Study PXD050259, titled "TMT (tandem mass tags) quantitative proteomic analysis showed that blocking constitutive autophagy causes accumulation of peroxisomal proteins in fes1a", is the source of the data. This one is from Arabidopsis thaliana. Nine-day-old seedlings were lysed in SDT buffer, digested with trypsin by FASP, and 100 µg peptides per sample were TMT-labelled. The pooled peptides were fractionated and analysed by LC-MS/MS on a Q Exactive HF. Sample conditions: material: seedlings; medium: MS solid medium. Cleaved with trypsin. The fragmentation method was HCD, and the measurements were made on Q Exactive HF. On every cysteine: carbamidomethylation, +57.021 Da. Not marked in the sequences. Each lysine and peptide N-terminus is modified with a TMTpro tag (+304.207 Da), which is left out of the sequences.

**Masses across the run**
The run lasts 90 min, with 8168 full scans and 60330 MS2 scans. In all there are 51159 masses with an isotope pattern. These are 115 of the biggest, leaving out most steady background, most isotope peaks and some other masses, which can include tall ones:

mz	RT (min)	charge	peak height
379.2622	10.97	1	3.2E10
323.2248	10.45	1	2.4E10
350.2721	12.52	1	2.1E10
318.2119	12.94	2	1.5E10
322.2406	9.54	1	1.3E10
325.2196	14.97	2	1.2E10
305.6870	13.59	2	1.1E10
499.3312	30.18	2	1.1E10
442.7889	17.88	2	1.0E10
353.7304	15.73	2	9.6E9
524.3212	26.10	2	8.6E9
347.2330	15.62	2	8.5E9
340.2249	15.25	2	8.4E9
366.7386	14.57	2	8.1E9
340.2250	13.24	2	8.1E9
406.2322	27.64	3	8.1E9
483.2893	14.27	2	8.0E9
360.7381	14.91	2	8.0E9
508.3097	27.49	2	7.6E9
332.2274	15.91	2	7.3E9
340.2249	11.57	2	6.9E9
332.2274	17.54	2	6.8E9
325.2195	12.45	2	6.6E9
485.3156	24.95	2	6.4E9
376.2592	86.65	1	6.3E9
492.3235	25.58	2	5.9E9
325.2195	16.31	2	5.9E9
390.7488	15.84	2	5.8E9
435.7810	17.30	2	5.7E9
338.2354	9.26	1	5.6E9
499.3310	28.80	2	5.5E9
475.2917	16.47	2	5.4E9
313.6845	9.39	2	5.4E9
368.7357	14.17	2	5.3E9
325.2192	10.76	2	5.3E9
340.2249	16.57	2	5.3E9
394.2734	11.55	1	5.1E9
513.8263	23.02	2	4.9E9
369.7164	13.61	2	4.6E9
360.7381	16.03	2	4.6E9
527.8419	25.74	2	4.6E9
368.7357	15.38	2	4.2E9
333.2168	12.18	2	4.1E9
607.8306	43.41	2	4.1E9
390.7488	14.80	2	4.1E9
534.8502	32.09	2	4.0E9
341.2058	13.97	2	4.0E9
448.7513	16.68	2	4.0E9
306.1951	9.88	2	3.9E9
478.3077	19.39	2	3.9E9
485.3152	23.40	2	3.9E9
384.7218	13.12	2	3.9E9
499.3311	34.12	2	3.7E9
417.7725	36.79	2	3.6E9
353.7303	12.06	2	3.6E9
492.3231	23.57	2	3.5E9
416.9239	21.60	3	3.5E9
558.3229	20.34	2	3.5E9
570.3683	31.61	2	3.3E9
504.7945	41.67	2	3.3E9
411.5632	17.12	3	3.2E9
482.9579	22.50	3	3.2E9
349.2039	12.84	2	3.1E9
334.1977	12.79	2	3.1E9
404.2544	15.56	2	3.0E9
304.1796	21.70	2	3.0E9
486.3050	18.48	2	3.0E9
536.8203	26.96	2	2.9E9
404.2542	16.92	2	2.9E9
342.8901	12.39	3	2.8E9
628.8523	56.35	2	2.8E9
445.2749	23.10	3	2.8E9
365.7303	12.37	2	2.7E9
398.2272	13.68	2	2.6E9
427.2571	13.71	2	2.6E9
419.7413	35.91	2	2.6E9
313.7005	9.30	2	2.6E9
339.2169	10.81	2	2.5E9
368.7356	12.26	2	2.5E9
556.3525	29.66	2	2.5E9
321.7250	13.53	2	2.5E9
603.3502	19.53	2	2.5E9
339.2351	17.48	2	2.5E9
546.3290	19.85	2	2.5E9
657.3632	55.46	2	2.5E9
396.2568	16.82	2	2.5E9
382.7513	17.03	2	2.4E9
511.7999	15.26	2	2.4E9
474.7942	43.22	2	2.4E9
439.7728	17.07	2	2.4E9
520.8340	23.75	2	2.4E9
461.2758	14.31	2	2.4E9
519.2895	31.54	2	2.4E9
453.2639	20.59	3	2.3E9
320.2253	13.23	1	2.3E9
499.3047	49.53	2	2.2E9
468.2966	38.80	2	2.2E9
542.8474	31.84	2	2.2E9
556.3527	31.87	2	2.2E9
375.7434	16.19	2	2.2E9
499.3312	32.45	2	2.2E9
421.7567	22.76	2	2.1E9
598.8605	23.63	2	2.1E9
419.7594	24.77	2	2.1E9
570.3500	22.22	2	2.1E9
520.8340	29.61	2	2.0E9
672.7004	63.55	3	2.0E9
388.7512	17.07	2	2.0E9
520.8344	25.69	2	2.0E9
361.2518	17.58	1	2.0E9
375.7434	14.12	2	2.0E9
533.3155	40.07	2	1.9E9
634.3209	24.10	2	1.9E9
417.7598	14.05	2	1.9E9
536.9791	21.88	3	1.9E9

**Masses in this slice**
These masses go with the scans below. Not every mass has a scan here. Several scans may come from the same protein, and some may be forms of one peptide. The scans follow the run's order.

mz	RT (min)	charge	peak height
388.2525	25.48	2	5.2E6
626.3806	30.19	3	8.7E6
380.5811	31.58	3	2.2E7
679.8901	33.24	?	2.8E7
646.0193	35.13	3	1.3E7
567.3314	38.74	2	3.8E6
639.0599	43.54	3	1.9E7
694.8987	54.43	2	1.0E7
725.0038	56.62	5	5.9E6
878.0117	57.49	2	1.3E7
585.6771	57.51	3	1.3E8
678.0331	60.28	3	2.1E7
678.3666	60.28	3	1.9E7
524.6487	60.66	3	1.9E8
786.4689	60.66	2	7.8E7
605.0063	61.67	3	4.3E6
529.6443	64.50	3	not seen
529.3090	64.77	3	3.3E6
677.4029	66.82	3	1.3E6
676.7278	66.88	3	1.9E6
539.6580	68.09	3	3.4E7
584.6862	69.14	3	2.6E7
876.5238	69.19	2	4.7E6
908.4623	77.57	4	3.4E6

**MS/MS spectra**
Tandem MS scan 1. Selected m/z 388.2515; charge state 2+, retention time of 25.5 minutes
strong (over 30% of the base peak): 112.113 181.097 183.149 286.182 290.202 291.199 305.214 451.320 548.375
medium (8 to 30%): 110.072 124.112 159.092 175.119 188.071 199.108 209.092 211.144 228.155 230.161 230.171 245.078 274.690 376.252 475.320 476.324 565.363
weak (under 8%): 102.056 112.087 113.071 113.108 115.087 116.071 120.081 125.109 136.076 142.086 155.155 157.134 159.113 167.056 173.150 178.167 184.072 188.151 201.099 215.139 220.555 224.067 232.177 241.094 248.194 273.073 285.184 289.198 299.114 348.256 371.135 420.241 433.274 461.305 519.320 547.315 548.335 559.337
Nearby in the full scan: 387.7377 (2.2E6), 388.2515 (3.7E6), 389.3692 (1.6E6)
Marked peaks: none
Candidate peptides: none found

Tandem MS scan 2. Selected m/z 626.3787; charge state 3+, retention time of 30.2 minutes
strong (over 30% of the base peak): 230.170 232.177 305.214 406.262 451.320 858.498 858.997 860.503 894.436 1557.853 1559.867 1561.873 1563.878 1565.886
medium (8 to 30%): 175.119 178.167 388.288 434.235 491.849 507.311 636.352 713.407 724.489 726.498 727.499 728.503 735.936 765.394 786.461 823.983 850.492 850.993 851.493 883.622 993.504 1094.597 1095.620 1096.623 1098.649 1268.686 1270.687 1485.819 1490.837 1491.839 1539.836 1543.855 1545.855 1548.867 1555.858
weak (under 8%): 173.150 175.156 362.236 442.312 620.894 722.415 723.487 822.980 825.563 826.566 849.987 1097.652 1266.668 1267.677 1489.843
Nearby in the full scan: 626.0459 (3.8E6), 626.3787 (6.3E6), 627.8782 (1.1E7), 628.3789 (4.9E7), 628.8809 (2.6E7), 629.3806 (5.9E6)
Marked peaks:
451.320 y1
883.622 y2
442.312 y2²⁺
491.849 y3²⁺
620.894 y5²⁺
735.936 y7²⁺
406.262 b1
507.311 b2
636.352 b3
765.394 b4
894.436 b5
993.504 b6
713.407 b7²⁺
305.214 intact tag
Candidate peptides:
1. TTEEEVKK selected as M+1 [99%]

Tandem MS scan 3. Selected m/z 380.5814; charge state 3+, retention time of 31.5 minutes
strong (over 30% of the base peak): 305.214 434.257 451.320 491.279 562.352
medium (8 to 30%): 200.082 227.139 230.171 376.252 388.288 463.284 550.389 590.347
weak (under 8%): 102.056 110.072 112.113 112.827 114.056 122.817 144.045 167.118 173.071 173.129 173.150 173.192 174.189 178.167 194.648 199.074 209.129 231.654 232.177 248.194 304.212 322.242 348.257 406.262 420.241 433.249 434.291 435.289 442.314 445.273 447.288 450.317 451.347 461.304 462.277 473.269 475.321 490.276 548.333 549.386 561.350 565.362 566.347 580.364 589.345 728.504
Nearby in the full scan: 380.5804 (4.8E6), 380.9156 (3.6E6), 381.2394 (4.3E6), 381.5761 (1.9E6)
Marked peaks: none
Candidate peptides: no confident match

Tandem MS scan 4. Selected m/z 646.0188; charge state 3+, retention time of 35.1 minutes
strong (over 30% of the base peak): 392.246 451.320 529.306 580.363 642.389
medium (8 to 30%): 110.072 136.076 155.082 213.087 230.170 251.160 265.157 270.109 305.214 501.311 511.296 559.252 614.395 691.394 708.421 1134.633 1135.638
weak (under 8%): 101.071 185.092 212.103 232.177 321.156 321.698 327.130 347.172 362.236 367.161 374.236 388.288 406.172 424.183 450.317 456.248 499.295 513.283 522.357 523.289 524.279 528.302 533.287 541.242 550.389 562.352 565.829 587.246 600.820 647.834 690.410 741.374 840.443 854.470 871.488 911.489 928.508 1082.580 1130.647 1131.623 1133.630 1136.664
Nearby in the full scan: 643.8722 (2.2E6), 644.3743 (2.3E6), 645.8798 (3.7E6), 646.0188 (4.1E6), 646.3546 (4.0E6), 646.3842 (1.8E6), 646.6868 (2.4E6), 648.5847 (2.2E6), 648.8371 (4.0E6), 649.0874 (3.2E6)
Marked peaks:
451.320 y1
580.363 y2
708.421 y3
871.488 y4
928.508 y5
513.283 y6²⁺
1082.580 y7
647.834 y9²⁺
392.246 b1
529.306 b2
265.157 b2²⁺
642.389 b3
321.698 b3²⁺
854.470 b5
911.489 b6
456.248 b6²⁺
533.287 b8²⁺
562.352 y2-H2O
690.410 y3-H2O
691.394 y3-NH3
511.296 b2-H2O
524.279 b8-H2O²⁺
501.311 a2
614.395 a3
155.082 internal-GP
185.092 internal-PD-CO
212.103 internal-GPG
213.087 internal-PD
270.109 internal-PDG
327.130 internal-DGPG
367.161 internal-PDGP
424.183 internal-PDGPG
587.246 internal-PDGPGY
101.071 imm Q
110.072 imm H
136.076 imm Y
305.214 intact tag
Candidate peptides:
1. SHIPDGPGYQEK [99%]

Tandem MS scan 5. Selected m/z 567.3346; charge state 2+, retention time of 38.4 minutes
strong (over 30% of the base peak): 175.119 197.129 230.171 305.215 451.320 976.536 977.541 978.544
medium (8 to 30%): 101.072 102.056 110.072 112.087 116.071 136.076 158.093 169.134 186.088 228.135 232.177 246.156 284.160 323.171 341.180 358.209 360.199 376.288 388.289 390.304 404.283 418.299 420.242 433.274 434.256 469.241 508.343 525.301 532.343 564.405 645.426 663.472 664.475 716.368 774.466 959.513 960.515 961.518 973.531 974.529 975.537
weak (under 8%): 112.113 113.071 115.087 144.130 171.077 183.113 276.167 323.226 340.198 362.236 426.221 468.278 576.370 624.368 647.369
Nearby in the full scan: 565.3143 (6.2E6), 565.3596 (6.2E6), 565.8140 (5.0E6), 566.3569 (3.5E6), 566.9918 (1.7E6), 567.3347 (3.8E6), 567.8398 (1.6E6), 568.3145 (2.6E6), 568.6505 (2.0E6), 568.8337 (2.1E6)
Marked peaks:
175.119 y1
360.199 y3
716.368 y6
418.299 b1
532.343 b2
645.426 b3
774.466 b4
158.093 y1-NH3
390.304 a1
101.072 imm Q
102.056 imm E
112.087 imm R-NH3
305.215 intact tag
Candidate peptides:
1. INLEQGR [95%]

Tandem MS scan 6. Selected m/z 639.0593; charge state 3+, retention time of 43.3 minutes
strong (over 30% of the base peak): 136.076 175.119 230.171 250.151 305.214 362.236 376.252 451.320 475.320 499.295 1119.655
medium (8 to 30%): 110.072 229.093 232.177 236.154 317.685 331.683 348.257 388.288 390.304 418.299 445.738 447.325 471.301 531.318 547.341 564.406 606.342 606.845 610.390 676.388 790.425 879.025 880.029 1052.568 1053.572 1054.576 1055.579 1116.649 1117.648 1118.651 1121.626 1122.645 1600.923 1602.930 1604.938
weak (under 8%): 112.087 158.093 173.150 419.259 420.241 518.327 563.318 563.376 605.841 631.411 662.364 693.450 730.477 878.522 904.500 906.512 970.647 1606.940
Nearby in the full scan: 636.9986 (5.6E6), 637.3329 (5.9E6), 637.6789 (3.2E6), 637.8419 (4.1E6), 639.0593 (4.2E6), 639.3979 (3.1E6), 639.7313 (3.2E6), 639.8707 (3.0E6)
Marked peaks:
451.320 y1
564.406 y2
693.450 y3
563.376 y4²⁺
418.299 b1
547.341 b2
790.425 b4
676.388 b6²⁺
390.304 a1
305.214 intact tag
Candidate peptides:
1. IEQDKEIK [90%]

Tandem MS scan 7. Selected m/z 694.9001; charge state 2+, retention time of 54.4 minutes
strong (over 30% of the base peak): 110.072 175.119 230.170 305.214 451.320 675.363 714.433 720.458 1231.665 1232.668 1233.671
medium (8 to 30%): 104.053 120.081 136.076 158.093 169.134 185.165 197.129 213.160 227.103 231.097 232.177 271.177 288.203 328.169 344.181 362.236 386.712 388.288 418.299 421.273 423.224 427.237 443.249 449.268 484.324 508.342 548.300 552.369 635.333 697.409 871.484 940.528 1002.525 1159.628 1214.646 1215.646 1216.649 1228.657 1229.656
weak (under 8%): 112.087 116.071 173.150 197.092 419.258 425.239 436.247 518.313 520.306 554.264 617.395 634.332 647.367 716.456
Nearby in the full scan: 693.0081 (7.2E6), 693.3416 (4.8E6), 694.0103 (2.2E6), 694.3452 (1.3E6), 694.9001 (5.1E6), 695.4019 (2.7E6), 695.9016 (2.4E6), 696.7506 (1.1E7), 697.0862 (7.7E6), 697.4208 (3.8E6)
Marked peaks:
175.119 y1
288.203 y2
518.313 y4
714.433 y6
940.528 y8
362.236 b1
449.268 b2
675.363 b4
871.484 b6
1002.525 b7
158.093 y1-NH3
271.177 y2-NH3
697.409 y6-NH3
421.273 a2
647.367 a4
328.169 internal-PVM
423.224 internal-PEPV
427.237 internal-PVMV
554.264 internal-PEPVM
104.053 imm M
112.087 imm R-NH3
305.214 intact tag
Candidate peptides:
1. GSPEPVMVLR [99%]

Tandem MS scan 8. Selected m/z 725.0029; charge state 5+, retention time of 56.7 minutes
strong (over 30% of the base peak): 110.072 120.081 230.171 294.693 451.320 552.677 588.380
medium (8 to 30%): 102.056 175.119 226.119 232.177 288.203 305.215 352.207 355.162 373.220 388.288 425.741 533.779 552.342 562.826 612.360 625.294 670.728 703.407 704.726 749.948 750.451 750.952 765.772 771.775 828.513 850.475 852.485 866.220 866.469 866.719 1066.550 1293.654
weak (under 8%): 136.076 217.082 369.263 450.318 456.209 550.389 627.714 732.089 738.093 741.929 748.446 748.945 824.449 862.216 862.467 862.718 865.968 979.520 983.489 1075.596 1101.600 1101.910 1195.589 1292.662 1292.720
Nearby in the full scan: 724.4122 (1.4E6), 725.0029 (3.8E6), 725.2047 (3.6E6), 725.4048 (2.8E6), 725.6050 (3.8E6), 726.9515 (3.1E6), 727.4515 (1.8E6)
Marked peaks:
451.320 y1
588.380 y2
294.693 y2²⁺
703.407 y3
352.207 y3²⁺
850.475 y4
425.741 y4²⁺
979.520 y5
1066.550 y6
533.779 y6²⁺
1195.589 y7
983.489 y14²⁺
369.263 b1²⁺
562.826 b4²⁺
612.360 b5²⁺
828.513 b6²⁺
552.677 b6³⁺
627.714 b8³⁺
670.728 b9³⁺
738.093 b11³⁺
771.775 b12³⁺
852.485 b14³⁺
217.082 internal-ES
226.119 internal-PQ
355.162 internal-PQE
456.209 internal-PQET
102.056 imm E
110.072 imm H
120.081 imm F
305.215 intact tag
Candidate peptides:
1. KEEEVKPQETTTLESEFDHK [99%]

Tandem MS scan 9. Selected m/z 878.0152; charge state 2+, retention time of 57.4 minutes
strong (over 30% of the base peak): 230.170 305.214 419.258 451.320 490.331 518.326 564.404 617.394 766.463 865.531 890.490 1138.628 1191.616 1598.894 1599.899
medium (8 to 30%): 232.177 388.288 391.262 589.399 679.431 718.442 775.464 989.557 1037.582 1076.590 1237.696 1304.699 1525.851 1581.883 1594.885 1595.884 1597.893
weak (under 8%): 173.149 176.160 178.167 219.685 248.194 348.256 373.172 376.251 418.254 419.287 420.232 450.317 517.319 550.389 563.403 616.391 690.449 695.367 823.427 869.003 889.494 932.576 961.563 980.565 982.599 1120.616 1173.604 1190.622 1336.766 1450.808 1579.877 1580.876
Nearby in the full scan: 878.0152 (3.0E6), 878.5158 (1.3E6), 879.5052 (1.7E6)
Marked peaks:
451.320 y1
564.404 y2
679.431 y3
766.463 y4
865.531 y5
980.565 y6
1037.582 y7
1138.628 y8
1237.696 y9
1336.766 y10
419.258 b1
518.326 b2
617.394 b3
718.442 b4
775.464 b5
890.490 b6
989.557 b7
1076.590 b8
1191.616 b9
1304.699 b10
1120.616 y8-H2O
1173.604 b9-H2O
391.262 a1
490.331 a2
589.399 a3
690.449 a4
961.563 a7
869.003 prec-H2O²⁺
373.172 internal-VTGD
305.214 intact tag
Candidate peptides:
1. NVVTGDVSDLK [99%]

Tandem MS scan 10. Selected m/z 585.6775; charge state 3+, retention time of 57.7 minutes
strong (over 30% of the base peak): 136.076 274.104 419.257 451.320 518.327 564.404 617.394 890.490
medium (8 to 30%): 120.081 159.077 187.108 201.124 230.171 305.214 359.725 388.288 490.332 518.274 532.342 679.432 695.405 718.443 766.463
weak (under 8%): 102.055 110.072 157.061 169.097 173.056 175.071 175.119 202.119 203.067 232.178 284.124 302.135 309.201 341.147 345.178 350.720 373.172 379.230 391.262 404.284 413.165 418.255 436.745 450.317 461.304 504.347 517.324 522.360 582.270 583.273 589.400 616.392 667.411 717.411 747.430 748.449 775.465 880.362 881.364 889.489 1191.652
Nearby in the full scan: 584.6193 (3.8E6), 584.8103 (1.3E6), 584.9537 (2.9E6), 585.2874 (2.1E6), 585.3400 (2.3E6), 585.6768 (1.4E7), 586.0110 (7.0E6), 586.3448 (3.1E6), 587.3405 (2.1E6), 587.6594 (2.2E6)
The same neutral mass as scan 9, at another charge and at about the same time. The peaks in common include scan 9's b3, b4, b5, b6, y1, y2, y3 and y4.
Marked peaks:
451.320 y1
564.404 y2
679.432 y3
766.463 y4
419.257 b1
518.327 b2
617.394 b3
718.443 b4
775.465 b5
890.490 b6
748.449 y4-H2O
391.262 a1
490.332 a2
589.400 a3
159.077 internal-TG
169.097 internal-VS-H2O
173.056 internal-GD
175.071 internal-SD-CO
187.108 internal-VS
201.124 internal-VT
203.067 internal-SD
274.104 internal-TGD
284.124 internal-DVS-H2O
302.135 internal-DVS
373.172 internal-VTGD
305.214 intact tag
Candidate peptides:
1. NVVTGDVSDLK [99%]

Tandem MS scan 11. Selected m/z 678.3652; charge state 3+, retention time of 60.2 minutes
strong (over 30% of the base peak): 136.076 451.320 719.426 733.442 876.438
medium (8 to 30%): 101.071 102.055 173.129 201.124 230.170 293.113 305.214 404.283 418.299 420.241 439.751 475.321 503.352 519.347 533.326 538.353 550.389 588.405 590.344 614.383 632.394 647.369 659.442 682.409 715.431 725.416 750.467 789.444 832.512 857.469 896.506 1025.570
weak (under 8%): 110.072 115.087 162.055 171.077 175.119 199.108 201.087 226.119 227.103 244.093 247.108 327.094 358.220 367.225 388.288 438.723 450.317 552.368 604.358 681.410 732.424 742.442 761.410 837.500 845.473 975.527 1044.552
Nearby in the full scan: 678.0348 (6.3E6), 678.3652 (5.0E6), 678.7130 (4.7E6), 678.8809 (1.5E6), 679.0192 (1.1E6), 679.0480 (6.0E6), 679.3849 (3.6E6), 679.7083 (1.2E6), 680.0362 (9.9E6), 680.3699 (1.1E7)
Marked peaks:
451.320 y1
614.383 y2
742.442 y3
857.469 y4
420.241 b1
533.326 b2
590.344 b3
647.369 b4
761.410 b5
876.438 b6
725.416 y3-NH3
101.071 imm Q
136.076 imm Y
305.214 intact tag
Candidate peptides:
1. DIGGNDVSLDQYK selected as M+1 [99%]

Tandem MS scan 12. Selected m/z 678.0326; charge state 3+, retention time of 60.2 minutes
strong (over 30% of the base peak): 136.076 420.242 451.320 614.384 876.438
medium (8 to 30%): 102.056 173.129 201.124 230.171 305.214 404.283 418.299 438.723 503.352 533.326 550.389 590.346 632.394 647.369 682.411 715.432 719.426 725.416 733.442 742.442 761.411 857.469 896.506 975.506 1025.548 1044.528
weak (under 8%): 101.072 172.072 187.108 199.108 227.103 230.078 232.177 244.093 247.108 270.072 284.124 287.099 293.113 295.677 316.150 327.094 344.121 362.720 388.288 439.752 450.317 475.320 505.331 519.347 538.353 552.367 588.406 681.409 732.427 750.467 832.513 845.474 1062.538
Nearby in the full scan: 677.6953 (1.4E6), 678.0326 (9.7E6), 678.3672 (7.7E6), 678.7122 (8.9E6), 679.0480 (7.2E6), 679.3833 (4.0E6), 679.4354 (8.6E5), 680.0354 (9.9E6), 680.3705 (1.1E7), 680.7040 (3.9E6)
Marked peaks:
451.320 y1
614.384 y2
742.442 y3
857.469 y4
420.242 b1
533.326 b2
590.346 b3
647.369 b4
761.411 b5
876.438 b6
975.506 b7
1062.538 b8
725.416 y3-NH3
1044.528 b8-H2O
505.331 a2
172.072 internal-GN
173.129 internal-SL-CO
187.108 internal-VS
201.124 internal-SL
230.078 internal-ND
244.093 internal-DQ
287.099 internal-GND
316.150 internal-SLD
344.121 internal-GGND
101.072 imm Q
136.076 imm Y
305.214 intact tag
Candidate peptides:
1. DIGGNDVSLDQYK [99%]

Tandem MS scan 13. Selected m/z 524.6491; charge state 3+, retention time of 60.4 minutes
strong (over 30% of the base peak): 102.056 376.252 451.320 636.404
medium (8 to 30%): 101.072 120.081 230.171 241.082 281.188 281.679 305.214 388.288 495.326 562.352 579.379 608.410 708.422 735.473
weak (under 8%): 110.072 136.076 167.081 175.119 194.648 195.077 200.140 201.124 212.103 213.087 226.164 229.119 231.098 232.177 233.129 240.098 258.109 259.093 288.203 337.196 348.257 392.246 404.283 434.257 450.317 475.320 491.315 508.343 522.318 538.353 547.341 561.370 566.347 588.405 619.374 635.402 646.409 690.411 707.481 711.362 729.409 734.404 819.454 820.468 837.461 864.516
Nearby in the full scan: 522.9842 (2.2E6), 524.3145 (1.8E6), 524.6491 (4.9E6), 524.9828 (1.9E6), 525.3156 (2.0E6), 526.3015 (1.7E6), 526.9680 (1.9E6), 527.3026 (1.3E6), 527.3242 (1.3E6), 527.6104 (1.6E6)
Marked peaks:
451.320 y1
226.164 y1²⁺
579.379 y2
708.422 y3
837.461 y4
376.252 b1
636.404 b3
735.473 b4
864.516 b5
561.370 y2-H2O
562.352 y2-NH3
281.679 y2-NH3²⁺
690.411 y3-H2O
819.454 y4-H2O
348.257 a1
495.326 a2
608.410 a3
707.481 a4
201.124 internal-VE-CO
229.119 internal-VE
231.098 internal-EE-CO
240.098 internal-EQ-H2O
241.082 internal-EE-H2O
258.109 internal-EQ
259.093 internal-EE
101.072 imm Q
102.056 imm E
120.081 imm F
305.214 intact tag
Candidate peptides:
1. AFLVEEQK [99%]

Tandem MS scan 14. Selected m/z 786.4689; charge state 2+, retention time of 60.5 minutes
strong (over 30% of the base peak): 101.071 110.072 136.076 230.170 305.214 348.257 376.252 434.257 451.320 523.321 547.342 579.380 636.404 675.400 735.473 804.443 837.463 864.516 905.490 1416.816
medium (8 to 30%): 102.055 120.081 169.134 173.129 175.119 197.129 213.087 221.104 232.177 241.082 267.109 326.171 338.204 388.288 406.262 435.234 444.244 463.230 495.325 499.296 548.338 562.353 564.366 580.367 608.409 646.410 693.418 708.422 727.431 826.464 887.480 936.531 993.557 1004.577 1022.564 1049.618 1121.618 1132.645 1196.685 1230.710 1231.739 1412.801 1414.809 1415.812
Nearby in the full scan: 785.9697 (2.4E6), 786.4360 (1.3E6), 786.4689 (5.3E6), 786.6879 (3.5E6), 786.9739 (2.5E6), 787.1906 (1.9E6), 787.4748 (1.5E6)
The same neutral mass as scan 13, in a different charge state and at about the same time. Recurring here: that scan's b1, b3, b4, b5, y1, y2, y3 and y4.
Marked peaks:
451.320 y1
579.380 y2
708.422 y3
837.463 y4
936.531 y5
1049.618 y6
1196.685 y7
376.252 b1
523.321 b2
636.404 b3
735.473 b4
864.516 b5
993.557 b6
1121.618 b7
562.353 y2-NH3
348.257 a1
495.325 a2
608.409 a3
101.071 imm Q
102.055 imm E
120.081 imm F
305.214 intact tag
Candidate peptides:
1. AFLVEEQK [99%]

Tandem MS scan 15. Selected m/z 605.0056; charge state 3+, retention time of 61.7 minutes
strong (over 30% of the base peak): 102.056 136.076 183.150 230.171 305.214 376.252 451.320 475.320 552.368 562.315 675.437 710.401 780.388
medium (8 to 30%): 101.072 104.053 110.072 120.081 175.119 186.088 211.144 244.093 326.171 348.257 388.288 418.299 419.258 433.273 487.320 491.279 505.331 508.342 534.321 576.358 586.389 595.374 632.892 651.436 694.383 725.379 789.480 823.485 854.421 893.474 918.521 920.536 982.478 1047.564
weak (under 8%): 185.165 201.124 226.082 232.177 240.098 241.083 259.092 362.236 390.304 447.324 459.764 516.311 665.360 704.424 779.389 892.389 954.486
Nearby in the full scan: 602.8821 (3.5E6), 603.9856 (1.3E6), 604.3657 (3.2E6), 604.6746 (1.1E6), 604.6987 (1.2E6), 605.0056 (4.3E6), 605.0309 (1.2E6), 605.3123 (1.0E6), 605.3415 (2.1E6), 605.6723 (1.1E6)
Marked peaks:
451.320 y1
508.342 y2
595.374 y3
710.401 y4
823.485 y5
920.536 y6
362.236 b1
433.273 b2
534.321 b3
665.360 b4
780.388 b5
893.474 b6
516.311 b3-H2O
326.171 internal-DIP
104.053 imm M
305.214 intact tag
Candidate peptides:
1. GATMDIPLDSGK [99%]

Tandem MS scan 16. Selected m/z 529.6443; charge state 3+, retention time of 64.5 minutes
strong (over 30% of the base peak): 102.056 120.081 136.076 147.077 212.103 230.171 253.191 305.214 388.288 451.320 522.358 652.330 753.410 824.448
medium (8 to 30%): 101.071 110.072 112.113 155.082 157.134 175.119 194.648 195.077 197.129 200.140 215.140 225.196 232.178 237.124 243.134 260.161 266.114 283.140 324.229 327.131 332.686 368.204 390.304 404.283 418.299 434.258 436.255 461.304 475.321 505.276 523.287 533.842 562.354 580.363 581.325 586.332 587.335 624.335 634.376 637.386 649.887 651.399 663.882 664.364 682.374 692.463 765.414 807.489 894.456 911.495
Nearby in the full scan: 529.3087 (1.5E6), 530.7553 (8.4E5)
Marked peaks:
147.077 y1
260.161 y2
692.463 y3
436.255 b1
523.287 b2
652.330 b3
765.414 b4
894.456 b5
663.882 b6²⁺
243.134 y2-NH3
505.276 b2-H2O
624.335 a3
101.071 imm Q
102.056 imm E
305.214 intact tag
Candidate peptides:
1. MSELEKLQ selected as M+1 [99%]

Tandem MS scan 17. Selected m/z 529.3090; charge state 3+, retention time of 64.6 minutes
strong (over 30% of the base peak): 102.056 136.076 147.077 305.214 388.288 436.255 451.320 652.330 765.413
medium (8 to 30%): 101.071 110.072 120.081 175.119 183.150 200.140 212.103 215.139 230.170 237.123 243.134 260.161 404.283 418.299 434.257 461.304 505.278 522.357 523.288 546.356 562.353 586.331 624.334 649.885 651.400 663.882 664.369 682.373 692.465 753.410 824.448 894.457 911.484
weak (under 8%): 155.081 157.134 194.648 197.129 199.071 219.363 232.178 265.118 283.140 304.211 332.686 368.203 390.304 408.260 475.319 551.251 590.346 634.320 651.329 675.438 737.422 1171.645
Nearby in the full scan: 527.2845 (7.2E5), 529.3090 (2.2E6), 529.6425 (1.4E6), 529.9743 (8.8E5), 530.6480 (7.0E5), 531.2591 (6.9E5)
Marked peaks:
147.077 y1
260.161 y2
692.465 y3
436.255 b1
523.288 b2
652.330 b3
765.413 b4
894.457 b5
663.882 b6²⁺
243.134 y2-NH3
675.438 y3-NH3
505.278 b2-H2O
634.320 b3-H2O
408.260 a1
624.334 a3
737.422 a4
101.071 imm Q
102.056 imm E
305.214 intact tag
Candidate peptides:
1. MSELEKLQ [99%]

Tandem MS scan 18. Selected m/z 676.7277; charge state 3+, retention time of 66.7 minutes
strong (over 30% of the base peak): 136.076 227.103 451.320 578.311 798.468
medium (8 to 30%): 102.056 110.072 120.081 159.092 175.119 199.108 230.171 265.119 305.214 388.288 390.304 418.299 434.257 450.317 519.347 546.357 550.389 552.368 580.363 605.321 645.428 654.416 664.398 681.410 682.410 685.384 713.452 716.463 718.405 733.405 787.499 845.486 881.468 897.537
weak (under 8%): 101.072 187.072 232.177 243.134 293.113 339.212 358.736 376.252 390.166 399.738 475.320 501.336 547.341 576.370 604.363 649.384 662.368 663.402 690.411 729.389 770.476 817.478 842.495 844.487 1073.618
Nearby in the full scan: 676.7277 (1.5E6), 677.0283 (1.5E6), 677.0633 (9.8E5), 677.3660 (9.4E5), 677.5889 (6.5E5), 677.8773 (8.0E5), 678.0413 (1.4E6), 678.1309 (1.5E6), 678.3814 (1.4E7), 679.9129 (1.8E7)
Marked peaks:
451.320 y1
550.389 y2
713.452 y3
842.495 y4
418.299 b1
546.357 b2
645.428 b3
716.463 b4
787.499 b5
770.476 b5-NH3
390.304 a1
101.072 imm Q
102.056 imm E
136.076 imm Y
305.214 intact tag
Candidate peptides:
1. IQVAAGGN(+0.98)GIEYVK [85%]
2. none of these [15%]

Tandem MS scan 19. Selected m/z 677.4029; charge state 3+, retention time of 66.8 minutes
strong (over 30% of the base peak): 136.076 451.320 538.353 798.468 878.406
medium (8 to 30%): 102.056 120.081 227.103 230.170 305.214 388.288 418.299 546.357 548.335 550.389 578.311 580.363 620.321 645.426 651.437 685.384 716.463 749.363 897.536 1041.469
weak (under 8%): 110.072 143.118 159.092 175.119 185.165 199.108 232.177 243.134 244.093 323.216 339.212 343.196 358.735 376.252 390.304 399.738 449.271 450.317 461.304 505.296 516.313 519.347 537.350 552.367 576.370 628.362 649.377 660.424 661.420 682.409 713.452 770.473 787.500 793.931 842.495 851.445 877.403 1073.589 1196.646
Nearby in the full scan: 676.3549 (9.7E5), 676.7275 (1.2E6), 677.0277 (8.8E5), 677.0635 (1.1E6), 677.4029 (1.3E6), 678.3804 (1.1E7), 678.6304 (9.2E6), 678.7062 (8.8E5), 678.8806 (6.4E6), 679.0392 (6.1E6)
Marked peaks:
451.320 y1
550.389 y2
713.452 y3
842.495 y4
418.299 b1
546.357 b2
645.426 b3
716.463 b4
787.500 b5
770.473 b5-NH3
390.304 a1
102.056 imm E
136.076 imm Y
305.214 intact tag
Candidate peptides:
1. IQVAAGGNGIEYVK selected as M+3 [55%]
2. IQVAAGGN(+0.98)GIEYVK selected as M+2 [40%]
The 1 Da shift has two readings: isotope or deamidation.

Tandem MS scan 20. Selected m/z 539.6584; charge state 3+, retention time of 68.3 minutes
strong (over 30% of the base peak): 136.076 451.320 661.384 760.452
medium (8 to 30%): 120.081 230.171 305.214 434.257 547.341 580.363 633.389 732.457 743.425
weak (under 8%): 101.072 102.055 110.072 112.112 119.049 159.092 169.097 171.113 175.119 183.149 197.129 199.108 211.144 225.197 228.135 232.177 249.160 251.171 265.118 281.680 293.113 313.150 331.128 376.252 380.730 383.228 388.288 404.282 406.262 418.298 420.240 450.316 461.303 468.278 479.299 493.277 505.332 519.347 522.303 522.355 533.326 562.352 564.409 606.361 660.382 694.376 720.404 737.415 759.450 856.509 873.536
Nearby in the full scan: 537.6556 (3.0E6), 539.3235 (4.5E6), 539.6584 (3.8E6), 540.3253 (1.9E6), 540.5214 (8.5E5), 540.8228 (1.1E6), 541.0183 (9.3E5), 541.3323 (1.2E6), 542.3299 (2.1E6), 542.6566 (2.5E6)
Marked peaks:
451.320 y1
580.363 y2
743.425 y3
856.509 y4
434.257 b1
547.341 b2
661.384 b3
760.452 b4
873.536 b5
562.352 y2-H2O
281.680 y2-H2O²⁺
406.262 a1
519.347 a2
633.389 a3
732.457 a4
228.135 internal-LN
265.118 internal-YE-CO
293.113 internal-YE
102.055 imm E
136.076 imm Y
305.214 intact tag
Candidate peptides:
1. ELNVLYEK selected as M+1 [99%]

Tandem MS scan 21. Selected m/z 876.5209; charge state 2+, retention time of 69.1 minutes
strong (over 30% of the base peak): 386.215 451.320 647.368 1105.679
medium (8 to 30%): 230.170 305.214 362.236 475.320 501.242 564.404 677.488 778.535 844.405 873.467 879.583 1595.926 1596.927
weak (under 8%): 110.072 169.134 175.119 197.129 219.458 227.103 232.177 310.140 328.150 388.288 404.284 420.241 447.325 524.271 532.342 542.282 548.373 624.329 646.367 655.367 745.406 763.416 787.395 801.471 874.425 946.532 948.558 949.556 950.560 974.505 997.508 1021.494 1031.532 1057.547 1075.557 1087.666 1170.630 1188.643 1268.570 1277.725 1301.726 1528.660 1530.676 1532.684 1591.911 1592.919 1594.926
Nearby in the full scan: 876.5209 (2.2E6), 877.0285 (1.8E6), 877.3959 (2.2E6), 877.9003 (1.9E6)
Marked peaks:
451.320 y1
564.404 y2
677.488 y3
778.535 y4
879.583 y5
1105.679 y7
1277.725 y9
362.236 b1
475.320 b2
532.342 b3
647.368 b4
873.467 b6
974.505 b7
1075.557 b8
1188.643 b9
1301.726 b10
1087.666 y7-H2O
1057.547 b8-H2O
1170.630 b9-H2O
447.325 a2
227.103 internal-PE
310.140 internal-PET-H2O
328.150 internal-PET
542.282 internal-PETTL
655.367 internal-PETTLL
305.214 intact tag
Candidate peptides:
1. GLGDPETTLLK [99%]

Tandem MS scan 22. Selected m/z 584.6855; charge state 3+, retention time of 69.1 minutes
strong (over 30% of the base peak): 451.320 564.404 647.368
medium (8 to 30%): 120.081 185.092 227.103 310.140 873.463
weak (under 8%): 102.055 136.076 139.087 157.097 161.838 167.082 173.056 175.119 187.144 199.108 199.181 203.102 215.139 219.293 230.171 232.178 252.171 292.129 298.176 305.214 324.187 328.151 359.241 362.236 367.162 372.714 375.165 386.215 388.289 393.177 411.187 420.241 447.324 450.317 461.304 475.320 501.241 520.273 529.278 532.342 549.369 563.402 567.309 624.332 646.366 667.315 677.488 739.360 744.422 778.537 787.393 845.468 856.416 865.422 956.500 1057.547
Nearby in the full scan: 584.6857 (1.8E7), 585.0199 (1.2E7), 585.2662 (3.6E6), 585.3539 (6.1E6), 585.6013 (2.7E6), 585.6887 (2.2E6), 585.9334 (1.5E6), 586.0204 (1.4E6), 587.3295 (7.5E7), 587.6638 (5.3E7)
Same neutral mass as scan 21, in a different charge state and at about the same time. The peaks in common include that scan's b2, b3, b4, b6, y1, y2, y3 and y4.
Marked peaks:
451.320 y1
564.404 y2
677.488 y3
778.537 y4
362.236 b1
475.320 b2
532.342 b3
647.368 b4
744.422 b5
873.463 b6
956.500 b7-H2O
1057.547 b8-H2O
447.324 a2
845.468 a6
173.056 internal-GD
185.092 internal-TT-H2O
187.144 internal-TL-CO
199.108 internal-PE-CO
203.102 internal-TT
215.139 internal-TL
227.103 internal-PE
310.140 internal-PET-H2O
328.151 internal-PET
102.055 imm E
305.214 intact tag
Candidate peptides:
1. GLGDPETTLLK [99%]

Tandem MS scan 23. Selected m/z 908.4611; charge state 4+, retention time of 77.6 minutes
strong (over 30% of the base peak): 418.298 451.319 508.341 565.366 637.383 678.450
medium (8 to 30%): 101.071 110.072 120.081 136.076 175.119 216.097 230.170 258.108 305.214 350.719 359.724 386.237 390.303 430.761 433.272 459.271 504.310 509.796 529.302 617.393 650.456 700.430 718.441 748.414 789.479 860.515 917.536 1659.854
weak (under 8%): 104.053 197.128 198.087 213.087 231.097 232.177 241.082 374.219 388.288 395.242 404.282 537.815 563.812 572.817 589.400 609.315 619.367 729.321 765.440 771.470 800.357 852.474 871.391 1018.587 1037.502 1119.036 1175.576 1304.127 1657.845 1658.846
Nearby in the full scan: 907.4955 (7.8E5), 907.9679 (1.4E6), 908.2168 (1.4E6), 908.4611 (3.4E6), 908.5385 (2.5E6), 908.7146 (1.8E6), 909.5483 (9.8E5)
Marked peaks:
451.319 y1
508.341 y2
637.383 y3
765.440 y4
852.474 y5
433.272 b1
504.310 b2
617.393 b3
718.441 b4
789.479 b5
860.515 b6
917.536 b7
1018.587 b8
1037.502 b18²⁺
1119.036 b19²⁺
1175.576 b20²⁺
1304.127 b22²⁺
748.414 y4-NH3
700.430 b4-H2O
771.470 b5-H2O
589.400 a3
198.087 internal-SQ-H2O
216.097 internal-SQ
258.108 internal-QE
101.071 imm Q
104.053 imm M
110.072 imm H
136.076 imm Y
305.214 intact tag
Candidate peptides:
1. QAITAAGTGCMAALDAEHYLQEIGSQQ(+0.98)GK selected as M+2 [90%]

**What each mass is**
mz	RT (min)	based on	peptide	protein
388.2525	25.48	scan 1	no label	-
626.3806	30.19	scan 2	TTEEEVKK selected as M+1	COR47
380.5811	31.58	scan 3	no label	-
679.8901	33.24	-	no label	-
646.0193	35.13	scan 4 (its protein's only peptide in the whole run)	SHIPDGPGYQEK	CPA (rests on one peptide)
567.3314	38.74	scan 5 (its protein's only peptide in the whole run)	INLEQGR	EDA7 (rests on one peptide)
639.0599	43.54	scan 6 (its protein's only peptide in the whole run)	IEQDKEIK	UCH3 (rests on one peptide)
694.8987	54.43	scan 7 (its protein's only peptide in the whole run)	GSPEPVMVLR	LHCA6 (rests on one peptide)
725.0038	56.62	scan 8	KEEEVKPQETTTLESEFDHK	COR47
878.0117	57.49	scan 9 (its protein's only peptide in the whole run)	NVVTGDVSDLK	NTR1 (or a close relative) (rests on one peptide)
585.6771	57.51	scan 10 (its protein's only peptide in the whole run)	NVVTGDVSDLK	NTR1 (or a close relative) (rests on one peptide)
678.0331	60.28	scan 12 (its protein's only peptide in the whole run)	DIGGNDVSLDQYK	GPX2 (rests on one peptide)
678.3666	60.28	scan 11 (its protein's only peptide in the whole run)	DIGGNDVSLDQYK selected as M+1	GPX2 (rests on one peptide)
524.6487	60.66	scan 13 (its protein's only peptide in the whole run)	AFLVEEQK	RPL34A (or a close relative) (rests on one peptide)
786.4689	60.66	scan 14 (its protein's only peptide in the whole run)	AFLVEEQK	RPL34A (or a close relative) (rests on one peptide)
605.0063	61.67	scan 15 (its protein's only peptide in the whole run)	GATMDIPLDSGK	SCAMP1 (rests on one peptide)
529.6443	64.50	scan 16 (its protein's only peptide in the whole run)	MSELEKLQ selected as M+1	AP17 (rests on one peptide)
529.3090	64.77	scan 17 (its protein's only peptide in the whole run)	MSELEKLQ	AP17 (rests on one peptide)
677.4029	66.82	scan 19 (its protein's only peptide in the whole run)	IQVAAGGNGIEYVK selected as M+3 (uncertain)	NSP4 (rests on one peptide)
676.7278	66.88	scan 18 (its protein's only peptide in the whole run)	IQVAAGGN(+0.98)GIEYVK	NSP4 (rests on one peptide)
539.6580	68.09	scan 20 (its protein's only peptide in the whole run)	ELNVLYEK selected as M+1	GPX2 (rests on one peptide)
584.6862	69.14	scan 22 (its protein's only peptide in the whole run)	GLGDPETTLLK	ndhN (rests on one peptide)
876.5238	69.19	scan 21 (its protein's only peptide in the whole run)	GLGDPETTLLK	ndhN (rests on one peptide)
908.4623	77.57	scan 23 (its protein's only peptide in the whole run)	QAITAAGTGCMAALDAEHYLQEIGSQQ(+0.98)GK selected as M+2	NTR1 (rests on one peptide)

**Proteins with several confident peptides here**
- Scans 2 and 8: 2 peptides of Dehydrin COR47 (COR47, P31168). These scans cover residues 41-60 and 252-259 of its 265 residues.
- Scans 9, 10 and 23: 2 peptides of Thioredoxin reductase 1, mitochondrial (NTR1, Q39243). These scans cover residues 279-289 and 345-373 of its 375 residues. 1 of the peptides could also come from a close relative.
- Scans 11, 12 and 20: 2 peptides of Probable glutathione peroxidase 2 (GPX2, O04922). These scans cover residues 16-28 and 50-57 of its 169 residues.